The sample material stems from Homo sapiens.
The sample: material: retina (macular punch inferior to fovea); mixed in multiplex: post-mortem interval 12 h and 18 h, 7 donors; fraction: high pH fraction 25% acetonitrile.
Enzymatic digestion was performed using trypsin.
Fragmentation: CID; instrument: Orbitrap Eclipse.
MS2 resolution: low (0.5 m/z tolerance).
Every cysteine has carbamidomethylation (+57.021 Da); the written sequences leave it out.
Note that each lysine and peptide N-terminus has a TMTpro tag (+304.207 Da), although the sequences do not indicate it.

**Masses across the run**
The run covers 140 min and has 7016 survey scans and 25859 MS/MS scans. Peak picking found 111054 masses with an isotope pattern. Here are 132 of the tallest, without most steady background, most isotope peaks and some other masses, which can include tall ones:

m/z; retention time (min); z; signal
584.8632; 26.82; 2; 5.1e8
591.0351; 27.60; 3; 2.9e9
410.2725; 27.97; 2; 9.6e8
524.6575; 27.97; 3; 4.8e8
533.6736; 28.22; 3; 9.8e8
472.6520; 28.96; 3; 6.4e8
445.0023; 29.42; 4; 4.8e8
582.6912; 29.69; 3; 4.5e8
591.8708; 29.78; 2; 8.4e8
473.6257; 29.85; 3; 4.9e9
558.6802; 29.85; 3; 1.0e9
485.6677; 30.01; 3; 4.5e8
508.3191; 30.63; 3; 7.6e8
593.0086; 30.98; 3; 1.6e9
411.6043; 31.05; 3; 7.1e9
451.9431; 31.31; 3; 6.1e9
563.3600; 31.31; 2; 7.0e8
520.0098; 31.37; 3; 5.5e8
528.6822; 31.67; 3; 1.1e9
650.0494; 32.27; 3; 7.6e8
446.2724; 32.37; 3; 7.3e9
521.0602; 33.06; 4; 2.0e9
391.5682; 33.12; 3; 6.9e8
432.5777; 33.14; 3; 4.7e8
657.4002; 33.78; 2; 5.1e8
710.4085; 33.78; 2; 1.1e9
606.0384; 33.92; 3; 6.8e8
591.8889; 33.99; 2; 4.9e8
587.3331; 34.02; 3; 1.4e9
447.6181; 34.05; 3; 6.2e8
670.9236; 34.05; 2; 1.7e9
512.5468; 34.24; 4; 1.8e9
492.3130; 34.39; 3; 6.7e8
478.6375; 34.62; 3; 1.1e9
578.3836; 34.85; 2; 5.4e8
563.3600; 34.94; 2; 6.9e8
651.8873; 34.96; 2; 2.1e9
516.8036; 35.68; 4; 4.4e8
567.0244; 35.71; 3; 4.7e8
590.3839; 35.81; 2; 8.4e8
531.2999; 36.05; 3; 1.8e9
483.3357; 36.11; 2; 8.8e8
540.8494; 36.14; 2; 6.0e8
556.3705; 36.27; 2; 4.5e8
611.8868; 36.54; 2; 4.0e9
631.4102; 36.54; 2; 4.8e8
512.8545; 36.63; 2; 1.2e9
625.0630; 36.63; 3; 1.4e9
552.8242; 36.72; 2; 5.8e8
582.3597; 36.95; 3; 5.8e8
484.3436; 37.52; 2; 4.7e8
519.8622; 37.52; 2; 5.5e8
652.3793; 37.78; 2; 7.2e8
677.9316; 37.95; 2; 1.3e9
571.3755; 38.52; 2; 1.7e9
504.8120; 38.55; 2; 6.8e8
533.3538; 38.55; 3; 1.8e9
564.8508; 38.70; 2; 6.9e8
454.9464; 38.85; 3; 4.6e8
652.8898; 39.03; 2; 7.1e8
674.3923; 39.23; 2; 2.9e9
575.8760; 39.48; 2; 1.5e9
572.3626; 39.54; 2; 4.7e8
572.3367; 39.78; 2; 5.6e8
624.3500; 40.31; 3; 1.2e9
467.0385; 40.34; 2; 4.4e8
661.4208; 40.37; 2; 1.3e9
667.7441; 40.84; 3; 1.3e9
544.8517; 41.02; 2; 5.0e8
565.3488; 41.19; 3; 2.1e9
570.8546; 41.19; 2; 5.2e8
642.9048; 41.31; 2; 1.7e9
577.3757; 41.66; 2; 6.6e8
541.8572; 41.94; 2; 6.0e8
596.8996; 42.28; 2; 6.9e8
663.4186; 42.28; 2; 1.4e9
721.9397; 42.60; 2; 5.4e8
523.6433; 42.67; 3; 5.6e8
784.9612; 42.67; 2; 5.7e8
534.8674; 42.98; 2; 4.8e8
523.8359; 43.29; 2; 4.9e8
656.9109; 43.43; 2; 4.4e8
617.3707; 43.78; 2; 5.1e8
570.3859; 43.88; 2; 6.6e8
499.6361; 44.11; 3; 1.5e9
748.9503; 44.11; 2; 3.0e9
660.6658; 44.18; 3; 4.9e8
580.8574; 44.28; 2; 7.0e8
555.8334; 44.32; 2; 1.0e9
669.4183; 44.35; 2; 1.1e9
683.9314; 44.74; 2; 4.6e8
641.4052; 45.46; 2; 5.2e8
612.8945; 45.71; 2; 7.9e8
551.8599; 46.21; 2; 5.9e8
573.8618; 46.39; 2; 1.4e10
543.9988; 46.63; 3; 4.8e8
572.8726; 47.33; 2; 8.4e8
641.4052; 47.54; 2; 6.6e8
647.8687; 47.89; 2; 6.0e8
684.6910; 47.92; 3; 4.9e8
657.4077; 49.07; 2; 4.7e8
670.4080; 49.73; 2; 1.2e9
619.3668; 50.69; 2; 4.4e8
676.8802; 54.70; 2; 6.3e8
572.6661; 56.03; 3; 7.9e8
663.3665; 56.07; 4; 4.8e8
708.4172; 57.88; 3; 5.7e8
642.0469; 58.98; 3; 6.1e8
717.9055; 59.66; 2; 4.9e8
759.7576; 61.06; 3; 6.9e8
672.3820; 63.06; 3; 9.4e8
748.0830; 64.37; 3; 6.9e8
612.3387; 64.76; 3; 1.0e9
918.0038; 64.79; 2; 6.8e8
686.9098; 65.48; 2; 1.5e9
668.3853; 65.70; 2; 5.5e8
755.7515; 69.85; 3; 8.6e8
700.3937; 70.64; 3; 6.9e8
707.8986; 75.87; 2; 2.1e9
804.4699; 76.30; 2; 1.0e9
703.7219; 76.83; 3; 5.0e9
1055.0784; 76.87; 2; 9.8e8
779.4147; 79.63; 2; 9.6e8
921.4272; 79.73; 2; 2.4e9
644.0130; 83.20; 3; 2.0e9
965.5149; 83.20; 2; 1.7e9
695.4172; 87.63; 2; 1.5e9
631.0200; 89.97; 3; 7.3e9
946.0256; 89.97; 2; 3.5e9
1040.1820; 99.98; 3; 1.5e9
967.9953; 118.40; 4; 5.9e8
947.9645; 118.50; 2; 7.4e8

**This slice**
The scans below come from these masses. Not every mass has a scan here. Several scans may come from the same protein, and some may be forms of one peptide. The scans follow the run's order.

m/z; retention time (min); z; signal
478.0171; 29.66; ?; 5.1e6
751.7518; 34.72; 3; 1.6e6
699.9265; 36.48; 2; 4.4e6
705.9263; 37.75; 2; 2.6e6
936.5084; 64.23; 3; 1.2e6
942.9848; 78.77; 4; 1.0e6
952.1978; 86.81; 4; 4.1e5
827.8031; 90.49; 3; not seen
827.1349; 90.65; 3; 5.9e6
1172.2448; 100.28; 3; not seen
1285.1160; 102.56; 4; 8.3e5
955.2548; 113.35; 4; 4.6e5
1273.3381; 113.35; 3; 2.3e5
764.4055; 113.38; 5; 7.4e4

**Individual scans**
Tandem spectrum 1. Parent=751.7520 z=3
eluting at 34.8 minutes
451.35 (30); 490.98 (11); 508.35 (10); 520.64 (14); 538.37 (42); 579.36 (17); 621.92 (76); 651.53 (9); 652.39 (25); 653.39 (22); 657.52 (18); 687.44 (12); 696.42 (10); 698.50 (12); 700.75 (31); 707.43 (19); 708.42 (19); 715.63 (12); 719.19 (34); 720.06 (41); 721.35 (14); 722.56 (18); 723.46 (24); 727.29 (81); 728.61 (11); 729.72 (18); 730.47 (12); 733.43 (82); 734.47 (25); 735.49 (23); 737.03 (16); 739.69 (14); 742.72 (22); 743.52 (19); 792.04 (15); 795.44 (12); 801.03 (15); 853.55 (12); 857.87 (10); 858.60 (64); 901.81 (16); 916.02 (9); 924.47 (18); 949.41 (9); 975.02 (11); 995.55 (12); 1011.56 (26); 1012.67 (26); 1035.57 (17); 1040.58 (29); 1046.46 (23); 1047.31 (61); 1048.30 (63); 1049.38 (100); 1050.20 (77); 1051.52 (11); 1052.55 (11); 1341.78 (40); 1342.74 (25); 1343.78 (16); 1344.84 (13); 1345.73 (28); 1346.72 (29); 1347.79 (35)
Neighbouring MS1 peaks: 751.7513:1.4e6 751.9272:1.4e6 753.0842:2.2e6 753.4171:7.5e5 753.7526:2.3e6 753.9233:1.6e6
Interpretation: SKSESDASSLDSK (99%)
From: Ankyrin-2 (ANK2, Q01484)
Explained peaks:
mz,ion
451.35,y1
538.37,y2
653.39,y3
853.55,y5
1011.56,y7
715.63,y11²⁺
1040.58,b4
621.92,b6²⁺
657.52,b7²⁺
700.75,b8²⁺
801.03,b10²⁺
858.60,b11²⁺
792.04,b10-H2O²⁺
1012.67,a4

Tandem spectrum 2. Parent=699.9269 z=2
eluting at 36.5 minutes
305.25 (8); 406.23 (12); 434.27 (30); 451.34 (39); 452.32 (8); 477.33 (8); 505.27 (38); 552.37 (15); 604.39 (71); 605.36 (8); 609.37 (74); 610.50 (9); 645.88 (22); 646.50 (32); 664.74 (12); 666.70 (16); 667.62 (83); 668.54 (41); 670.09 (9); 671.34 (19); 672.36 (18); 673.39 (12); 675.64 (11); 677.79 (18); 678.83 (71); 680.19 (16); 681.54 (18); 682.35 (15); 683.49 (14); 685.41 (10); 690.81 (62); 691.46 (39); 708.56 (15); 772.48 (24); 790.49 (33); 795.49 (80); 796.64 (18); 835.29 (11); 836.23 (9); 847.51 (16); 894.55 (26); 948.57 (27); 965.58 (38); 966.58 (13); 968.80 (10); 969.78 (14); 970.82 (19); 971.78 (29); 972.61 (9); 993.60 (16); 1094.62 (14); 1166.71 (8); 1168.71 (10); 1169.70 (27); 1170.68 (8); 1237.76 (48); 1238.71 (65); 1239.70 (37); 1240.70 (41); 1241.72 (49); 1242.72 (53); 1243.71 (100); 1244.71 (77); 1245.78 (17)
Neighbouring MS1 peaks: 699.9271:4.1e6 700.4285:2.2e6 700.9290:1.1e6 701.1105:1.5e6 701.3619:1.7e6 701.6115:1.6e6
Interpretation: EAVSVGTK (99%)
From: Ankyrin-2 (ANK2, Q01484)
Explained peaks:
mz,ion
451.34,y1
552.37,y2
609.37,y3
708.56,y4
795.49,y5
894.55,y6
965.58,y7
434.27,b1
505.27,b2
604.39,b3
790.49,b5
847.51,b6
948.57,b7
772.48,b5-H2O
406.23,a1
477.33,a2
690.81,precursor-H2O²⁺
452.32,y1 iso1
605.36,b3 iso1
610.50,y3 iso1
796.64,y5 iso1
966.58,y7 iso1

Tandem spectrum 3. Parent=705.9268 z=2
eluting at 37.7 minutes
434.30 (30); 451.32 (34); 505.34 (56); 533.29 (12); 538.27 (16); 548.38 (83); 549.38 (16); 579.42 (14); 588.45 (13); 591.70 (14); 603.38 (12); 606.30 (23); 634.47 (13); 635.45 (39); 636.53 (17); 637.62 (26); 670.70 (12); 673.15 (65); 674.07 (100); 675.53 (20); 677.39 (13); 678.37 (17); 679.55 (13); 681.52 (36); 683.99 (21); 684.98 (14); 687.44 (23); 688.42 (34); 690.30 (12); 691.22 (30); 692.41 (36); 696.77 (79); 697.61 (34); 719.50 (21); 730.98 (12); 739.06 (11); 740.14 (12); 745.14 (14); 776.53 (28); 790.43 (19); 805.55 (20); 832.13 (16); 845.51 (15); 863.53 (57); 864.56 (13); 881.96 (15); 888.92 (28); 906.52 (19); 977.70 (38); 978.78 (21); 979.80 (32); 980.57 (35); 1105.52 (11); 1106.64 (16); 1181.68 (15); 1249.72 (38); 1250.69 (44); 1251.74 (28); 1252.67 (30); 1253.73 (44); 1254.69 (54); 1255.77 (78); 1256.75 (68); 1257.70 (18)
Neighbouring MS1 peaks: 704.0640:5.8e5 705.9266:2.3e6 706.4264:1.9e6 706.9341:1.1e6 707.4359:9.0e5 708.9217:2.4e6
Interpretation: EATLGSPK (99%)
From: Ankyrin-2 (ANK2, Q01484)
Explained peaks:
mz,ion
451.32,y1
548.38,y2
635.45,y3
692.41,y4
805.55,y5
906.52,y6
977.70,y7
434.30,b1
505.34,b2
606.30,b3
719.50,b4
776.53,b5
863.53,b6
588.45,b3-H2O
845.51,b6-H2O
696.77,precursor-H2O²⁺
549.38,y2 iso1
636.53,y3 iso1
864.56,b6 iso1
978.78,y7 iso1

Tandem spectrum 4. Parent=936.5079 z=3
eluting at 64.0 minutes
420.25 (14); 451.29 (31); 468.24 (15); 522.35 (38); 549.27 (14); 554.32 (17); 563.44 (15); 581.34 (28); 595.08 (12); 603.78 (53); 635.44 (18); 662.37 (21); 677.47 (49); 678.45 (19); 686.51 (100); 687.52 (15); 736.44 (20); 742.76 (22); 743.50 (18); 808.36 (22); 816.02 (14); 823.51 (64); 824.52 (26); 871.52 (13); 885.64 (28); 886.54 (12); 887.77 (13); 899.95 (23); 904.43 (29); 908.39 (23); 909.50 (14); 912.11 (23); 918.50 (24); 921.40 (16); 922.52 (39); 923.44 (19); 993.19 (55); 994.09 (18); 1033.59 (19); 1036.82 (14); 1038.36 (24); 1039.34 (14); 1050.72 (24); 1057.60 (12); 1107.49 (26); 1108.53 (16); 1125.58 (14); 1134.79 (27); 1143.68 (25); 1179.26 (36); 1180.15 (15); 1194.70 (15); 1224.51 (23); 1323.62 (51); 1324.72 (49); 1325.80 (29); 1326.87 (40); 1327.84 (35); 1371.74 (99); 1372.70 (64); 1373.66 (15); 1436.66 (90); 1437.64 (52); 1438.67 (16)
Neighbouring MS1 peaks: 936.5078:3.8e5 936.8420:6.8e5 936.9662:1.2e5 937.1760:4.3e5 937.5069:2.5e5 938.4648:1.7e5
Interpretation: DSAVMDDSVVIPSHQVSTLAK (99%)
From: Ankyrin-2 (ANK2, Q01484)
Explained peaks:
mz,ion
451.29,y1
522.35,y2
635.44,y3
736.44,y4
823.51,y5
922.52,y6
1050.72,y7
1371.74,y10
686.51,y10²⁺
885.64,y14²⁺
1194.70,y20²⁺
420.25,b1
808.36,b5
1038.36,b7
1125.58,b8
1224.51,b9
1323.62,b10
662.37,b10²⁺
1436.66,b11
993.19,b16²⁺
1036.82,b17²⁺
1143.68,b19²⁺
1179.26,b20²⁺
1033.59,y7-NH3
1107.49,b8-H2O
1134.79,b19-H2O²⁺
677.47,b4 or y10-H2O²⁺
824.52,y5 iso1
1039.34,b7 iso1
1108.53,b8-H2O iso1
1324.72,b10 iso1
1372.70,y10 iso1
1437.64,b11 iso1

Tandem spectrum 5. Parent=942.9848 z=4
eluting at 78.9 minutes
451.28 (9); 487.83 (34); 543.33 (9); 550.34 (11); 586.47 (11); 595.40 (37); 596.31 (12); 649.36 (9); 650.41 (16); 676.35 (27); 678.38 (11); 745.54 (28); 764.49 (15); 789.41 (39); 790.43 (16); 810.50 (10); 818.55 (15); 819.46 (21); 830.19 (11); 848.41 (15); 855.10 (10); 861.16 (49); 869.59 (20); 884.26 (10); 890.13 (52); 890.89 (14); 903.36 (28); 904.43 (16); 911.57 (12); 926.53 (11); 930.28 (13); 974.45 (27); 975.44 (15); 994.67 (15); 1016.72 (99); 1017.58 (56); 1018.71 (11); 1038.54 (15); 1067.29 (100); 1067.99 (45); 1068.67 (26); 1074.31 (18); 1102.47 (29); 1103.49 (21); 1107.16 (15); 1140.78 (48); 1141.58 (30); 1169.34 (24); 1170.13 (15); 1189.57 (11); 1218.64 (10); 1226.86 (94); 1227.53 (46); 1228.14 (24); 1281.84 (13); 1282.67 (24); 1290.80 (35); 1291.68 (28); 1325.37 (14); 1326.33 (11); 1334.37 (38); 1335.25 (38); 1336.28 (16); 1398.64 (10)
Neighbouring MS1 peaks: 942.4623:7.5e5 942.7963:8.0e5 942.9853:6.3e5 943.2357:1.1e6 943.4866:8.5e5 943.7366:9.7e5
Interpretation: EGANINAQSQN(+0.98)GFTPLYMAAQENHIDVVK (85%)
From: Ankyrin-2 (ANK2, Q01484)
Explained peaks:
mz,ion
451.28,y1
550.34,y2
649.36,y3
911.57,y13²⁺
1016.72,y15²⁺
1067.29,y16²⁺
1140.78,y17²⁺
1169.34,y18²⁺
1226.86,y19²⁺
1290.80,y20²⁺
1334.37,y21²⁺
890.13,y21³⁺
1398.64,y22²⁺
676.35,b4
789.41,b5
903.36,b6
487.83,b7²⁺
1102.47,b8
1189.57,b9
595.40,b9²⁺
869.59,b14²⁺
764.49,y4 or y11²⁺
974.45,b7 or b16²⁺
790.43,b5 iso1
904.43,b6 iso1
1103.49,b8 iso1

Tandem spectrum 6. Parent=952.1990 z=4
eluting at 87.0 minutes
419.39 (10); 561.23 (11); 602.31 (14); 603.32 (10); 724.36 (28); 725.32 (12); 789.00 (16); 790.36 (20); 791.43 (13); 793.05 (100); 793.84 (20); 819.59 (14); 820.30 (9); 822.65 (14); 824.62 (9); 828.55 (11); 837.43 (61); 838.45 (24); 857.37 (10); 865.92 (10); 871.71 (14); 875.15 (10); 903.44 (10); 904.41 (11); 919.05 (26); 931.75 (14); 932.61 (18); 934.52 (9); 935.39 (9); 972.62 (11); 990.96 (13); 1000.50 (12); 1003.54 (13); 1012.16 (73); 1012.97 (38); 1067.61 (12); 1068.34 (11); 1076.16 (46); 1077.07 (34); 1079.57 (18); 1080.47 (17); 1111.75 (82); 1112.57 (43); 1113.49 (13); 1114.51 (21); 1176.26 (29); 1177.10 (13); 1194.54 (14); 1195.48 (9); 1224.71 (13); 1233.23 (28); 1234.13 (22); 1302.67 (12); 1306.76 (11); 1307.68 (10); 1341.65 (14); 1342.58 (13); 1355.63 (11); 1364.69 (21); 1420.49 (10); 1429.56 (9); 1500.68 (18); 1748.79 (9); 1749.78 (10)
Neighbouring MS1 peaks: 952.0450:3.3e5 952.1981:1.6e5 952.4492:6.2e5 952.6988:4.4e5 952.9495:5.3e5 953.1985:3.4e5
Interpretation: AGAGYILEDFNEAQCNTAYQCLLIADQHCR (90%)
From: TP53-binding protein 1 (TP53BP1, Q12888)
Explained peaks:
mz,ion
789.00,y12²⁺
824.62,y13²⁺
1748.79,y14
875.15,y14²⁺
1012.16,y16²⁺
1076.16,y17²⁺
1111.75,y18²⁺
1176.26,y19²⁺
1233.23,y20²⁺
822.65,y20³⁺
1306.76,y21²⁺
561.23,b4
724.36,b5
837.43,b6
419.39,b6²⁺
1079.57,b8
1194.54,b9
1341.65,b10
793.05,b12²⁺
828.55,b13²⁺
972.62,b15²⁺
725.32,b5 iso1
838.45,b6 iso1
1195.48,b9 iso1
1342.58,b10 iso1
1749.78,y14 iso1

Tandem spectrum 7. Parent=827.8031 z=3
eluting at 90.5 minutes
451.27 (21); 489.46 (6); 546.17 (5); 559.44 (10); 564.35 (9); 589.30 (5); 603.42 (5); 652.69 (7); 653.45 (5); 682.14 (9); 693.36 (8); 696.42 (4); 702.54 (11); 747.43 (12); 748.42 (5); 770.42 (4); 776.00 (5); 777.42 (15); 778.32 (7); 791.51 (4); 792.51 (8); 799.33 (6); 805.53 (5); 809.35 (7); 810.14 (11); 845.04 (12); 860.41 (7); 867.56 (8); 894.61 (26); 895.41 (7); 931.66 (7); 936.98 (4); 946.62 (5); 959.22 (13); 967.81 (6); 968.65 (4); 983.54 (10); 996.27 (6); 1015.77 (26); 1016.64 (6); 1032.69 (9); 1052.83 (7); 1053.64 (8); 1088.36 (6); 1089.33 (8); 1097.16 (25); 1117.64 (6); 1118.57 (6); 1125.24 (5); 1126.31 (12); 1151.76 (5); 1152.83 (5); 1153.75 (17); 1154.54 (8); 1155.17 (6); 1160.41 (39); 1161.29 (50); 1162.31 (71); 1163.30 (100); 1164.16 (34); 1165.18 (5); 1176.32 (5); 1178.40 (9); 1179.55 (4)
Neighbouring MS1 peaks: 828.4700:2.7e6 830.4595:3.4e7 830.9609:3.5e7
Interpretation: ALEELQEALAEKEELR as its M+2 isotope (70%); else MQVNAEEVVVGDLVEIK as its M+1 isotope (10%)
From: Protein Hook homolog 1 (HOOK1, Q9UJC3), if the peptide is right
Explained peaks, taking the likeliest candidate:
mz,ion
546.17,y4
682.14,y9²⁺
931.66,y13²⁺
996.27,y14²⁺
1052.83,y15²⁺
489.46,b2
747.43,b4
860.41,b5
1117.64,b7
559.44,b7²⁺
748.42,b4 iso1

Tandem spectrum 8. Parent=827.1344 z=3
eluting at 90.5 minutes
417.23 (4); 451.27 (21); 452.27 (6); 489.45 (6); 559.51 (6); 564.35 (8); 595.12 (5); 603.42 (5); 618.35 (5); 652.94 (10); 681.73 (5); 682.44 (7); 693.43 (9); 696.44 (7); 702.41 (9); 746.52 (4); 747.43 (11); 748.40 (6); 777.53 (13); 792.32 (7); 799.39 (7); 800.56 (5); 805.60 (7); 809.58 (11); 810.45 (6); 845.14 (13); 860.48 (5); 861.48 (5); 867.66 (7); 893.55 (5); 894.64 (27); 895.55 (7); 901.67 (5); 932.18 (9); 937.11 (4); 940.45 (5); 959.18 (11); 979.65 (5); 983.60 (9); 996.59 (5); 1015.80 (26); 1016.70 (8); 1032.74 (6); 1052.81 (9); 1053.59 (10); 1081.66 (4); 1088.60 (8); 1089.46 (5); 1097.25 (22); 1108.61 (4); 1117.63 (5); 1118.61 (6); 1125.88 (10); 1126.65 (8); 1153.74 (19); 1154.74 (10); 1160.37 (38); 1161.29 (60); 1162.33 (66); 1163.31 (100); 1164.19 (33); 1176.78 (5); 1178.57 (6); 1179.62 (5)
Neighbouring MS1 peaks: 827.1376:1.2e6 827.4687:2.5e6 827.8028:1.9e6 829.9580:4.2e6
Interpretation: ALEELQEALAEKEELR (99%)
From: Protein Hook homolog 1 (HOOK1, Q9UJC3)
Explained peaks:
mz,ion
417.23,y3
1178.57,y7
746.52,y10²⁺
1052.81,y15²⁺
702.41,y15³⁺
489.45,b2
618.35,b3
747.43,b4
860.48,b5
1117.63,b7
748.40,b4 iso1
1179.62,y7 iso1

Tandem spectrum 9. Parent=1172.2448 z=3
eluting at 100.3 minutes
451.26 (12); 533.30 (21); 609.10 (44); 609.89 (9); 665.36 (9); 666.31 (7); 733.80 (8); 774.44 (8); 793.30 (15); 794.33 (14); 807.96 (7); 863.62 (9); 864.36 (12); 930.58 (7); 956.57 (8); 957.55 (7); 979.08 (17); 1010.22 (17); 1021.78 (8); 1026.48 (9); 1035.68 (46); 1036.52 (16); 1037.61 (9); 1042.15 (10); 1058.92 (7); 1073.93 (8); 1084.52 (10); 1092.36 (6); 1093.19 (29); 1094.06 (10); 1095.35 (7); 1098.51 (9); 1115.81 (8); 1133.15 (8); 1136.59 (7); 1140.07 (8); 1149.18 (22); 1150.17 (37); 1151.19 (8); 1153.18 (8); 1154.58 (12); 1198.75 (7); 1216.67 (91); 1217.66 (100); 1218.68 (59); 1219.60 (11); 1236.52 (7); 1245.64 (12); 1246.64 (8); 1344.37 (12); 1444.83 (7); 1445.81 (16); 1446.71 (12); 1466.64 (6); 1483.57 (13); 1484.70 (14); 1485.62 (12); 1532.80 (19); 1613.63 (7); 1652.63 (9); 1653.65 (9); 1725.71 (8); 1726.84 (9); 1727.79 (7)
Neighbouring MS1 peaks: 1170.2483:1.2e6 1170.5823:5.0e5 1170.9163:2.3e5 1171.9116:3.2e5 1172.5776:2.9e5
Interpretation: DLPYDQCTWEIDDIDIPYYDNLK as its M+2 isotope (85%)
From: Chromodomain-helicase-DNA-binding protein 5 (CHD5, Q8TDI0)
Explained peaks:
mz,ion
451.26,y1
956.57,y5
1216.67,y7
609.10,y7²⁺
665.36,y8²⁺
1444.83,y9
533.30,b2
1483.57,b9
1725.71,b11
863.62,b11²⁺
1092.36,b15²⁺
1149.18,b16²⁺
1150.17,y16-H2O²⁺
1140.07,b16-H2O²⁺
793.30,b4 or y4
1484.70,b9 iso1
1726.84,b11 iso1

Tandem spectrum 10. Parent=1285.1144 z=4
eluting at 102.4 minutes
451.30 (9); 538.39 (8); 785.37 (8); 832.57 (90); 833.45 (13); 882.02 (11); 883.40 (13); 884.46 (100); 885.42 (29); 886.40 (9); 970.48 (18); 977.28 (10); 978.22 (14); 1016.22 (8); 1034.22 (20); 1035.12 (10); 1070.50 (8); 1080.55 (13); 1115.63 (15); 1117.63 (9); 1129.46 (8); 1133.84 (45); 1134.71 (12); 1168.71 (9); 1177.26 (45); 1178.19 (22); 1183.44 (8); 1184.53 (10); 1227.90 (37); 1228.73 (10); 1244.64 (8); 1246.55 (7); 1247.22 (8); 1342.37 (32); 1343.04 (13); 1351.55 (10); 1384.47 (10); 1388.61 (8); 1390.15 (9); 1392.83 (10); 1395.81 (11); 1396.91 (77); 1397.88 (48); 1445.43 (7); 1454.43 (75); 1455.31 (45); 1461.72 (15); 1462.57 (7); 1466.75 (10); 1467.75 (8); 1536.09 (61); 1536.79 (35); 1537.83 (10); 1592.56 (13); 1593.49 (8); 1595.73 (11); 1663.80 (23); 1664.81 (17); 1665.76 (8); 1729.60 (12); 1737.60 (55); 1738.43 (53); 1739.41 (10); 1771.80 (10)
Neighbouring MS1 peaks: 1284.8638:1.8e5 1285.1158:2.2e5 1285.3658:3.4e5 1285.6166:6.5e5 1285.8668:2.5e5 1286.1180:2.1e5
Interpretation: FSMDVPVSDLAENDEIYDPQITSPYENVPSQSFFSSEESK as its M+1 isotope (85%)
From: Ankyrin-2 (ANK2, Q01484)
Explained peaks:
mz,ion
451.30,y1
538.39,y2
883.40,y5
970.48,y6
1117.63,y7
1351.55,y9
1663.80,y12
832.57,y12²⁺
882.02,y13²⁺
1133.84,y17²⁺
1177.26,y18²⁺
1227.90,y19²⁺
1396.91,y22²⁺
1454.43,y23²⁺
1536.09,y24²⁺
1592.56,y25²⁺
1771.80,y28²⁺
785.37,b4
884.46,b5
1080.55,b7
1395.81,b10
1466.75,b11
1595.73,b12
1034.22,b16²⁺
1115.63,b17²⁺
1342.37,b21²⁺
1392.83,b22²⁺
1737.60,b28²⁺
1246.55,y8-H2O
1461.72,y10-H2O
1445.43,y23-H2O²⁺
885.42,b5 iso1
1462.57,y10-H2O iso1
1467.75,b11 iso1
1664.81,y12 iso1

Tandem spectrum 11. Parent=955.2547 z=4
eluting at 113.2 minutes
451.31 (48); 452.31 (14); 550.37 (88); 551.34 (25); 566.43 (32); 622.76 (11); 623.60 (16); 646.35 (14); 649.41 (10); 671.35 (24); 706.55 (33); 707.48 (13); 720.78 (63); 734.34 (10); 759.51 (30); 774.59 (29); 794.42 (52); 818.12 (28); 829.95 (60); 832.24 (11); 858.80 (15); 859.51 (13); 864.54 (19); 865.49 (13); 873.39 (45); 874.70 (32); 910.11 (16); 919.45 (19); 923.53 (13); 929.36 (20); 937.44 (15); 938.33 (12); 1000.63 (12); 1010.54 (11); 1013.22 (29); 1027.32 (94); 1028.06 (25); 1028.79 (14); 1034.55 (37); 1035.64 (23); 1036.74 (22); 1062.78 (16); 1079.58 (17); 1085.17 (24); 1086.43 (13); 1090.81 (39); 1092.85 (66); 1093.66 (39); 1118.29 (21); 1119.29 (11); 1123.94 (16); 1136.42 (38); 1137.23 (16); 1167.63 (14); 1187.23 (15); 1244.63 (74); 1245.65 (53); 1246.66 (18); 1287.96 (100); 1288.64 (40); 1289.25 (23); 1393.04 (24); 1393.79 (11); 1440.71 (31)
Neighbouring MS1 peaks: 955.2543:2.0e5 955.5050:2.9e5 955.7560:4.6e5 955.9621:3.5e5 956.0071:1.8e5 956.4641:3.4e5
Interpretation: DILLCDPIPLDTEVTALSEDEYFSAGVVK (99%)
From: TP53-binding protein 1 (TP53BP1, Q12888)
Explained peaks:
mz,ion
451.31,y1
550.37,y2
649.41,y3
706.55,y4
864.54,y6
774.59,y11²⁺
818.12,y12²⁺
874.70,y13²⁺
910.11,y14²⁺
1287.96,y21²⁺
1393.04,y23²⁺
646.35,b3
759.51,b4
919.45,b5
1034.55,b6
1244.63,b8
1000.63,b15²⁺
1092.85,b17²⁺
1136.42,b18²⁺
1027.32,b16-H2O²⁺
452.31,y1 iso1
551.34,y2 iso1
707.48,y4 iso1
865.49,y6 iso1
1035.64,b6 iso1
1245.65,b8 iso1

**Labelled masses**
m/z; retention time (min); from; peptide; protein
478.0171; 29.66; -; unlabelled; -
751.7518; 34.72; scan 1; SKSESDASSLDSK; ANK2
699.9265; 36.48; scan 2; EAVSVGTK; ANK2
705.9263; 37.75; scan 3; EATLGSPK; ANK2
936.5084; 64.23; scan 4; DSAVMDDSVVIPSHQVSTLAK; ANK2
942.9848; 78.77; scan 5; EGANINAQSQN(+0.98)GFTPLYMAAQENHIDVVK; ANK2
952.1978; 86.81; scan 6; AGAGYILEDFNEAQCNTAYQCLLIADQHCR; TP53BP1
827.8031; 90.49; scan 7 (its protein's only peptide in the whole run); ALEELQEALAEKEELR as its M+2 isotope (uncertain); HOOK1, if the peptide is right (rests on one peptide)
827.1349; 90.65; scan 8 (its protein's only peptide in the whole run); ALEELQEALAEKEELR; HOOK1 (rests on one peptide)
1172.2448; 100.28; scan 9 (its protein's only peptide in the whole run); DLPYDQCTWEIDDIDIPYYDNLK as its M+2 isotope; CHD5 (rests on one peptide)
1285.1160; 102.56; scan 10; FSMDVPVSDLAENDEIYDPQITSPYENVPSQSFFSSEESK as its M+1 isotope; ANK2
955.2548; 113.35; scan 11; DILLCDPIPLDTEVTALSEDEYFSAGVVK; TP53BP1
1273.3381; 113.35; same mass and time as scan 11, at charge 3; DILLCDPIPLDTEVTALSEDEYFSAGVVK; TP53BP1
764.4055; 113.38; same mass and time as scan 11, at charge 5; DILLCDPIPLDTEVTALSEDEYFSAGVVK; TP53BP1

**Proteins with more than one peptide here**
- Scans 1, 2, 3, 4, 5 and 10: 6 peptides of Ankyrin-2 (ANK2, Q01484). These scans cover residues 119-147, 918-938, 2310-2317, 2904-2943, 3216-3223 and 3388-3400 of its 3957 residues.
- Scans 6 and 11: 2 peptides of TP53-binding protein 1 (TP53BP1, Q12888). These scans cover residues 1531-1559 and 1782-1811 of its 1972 residues.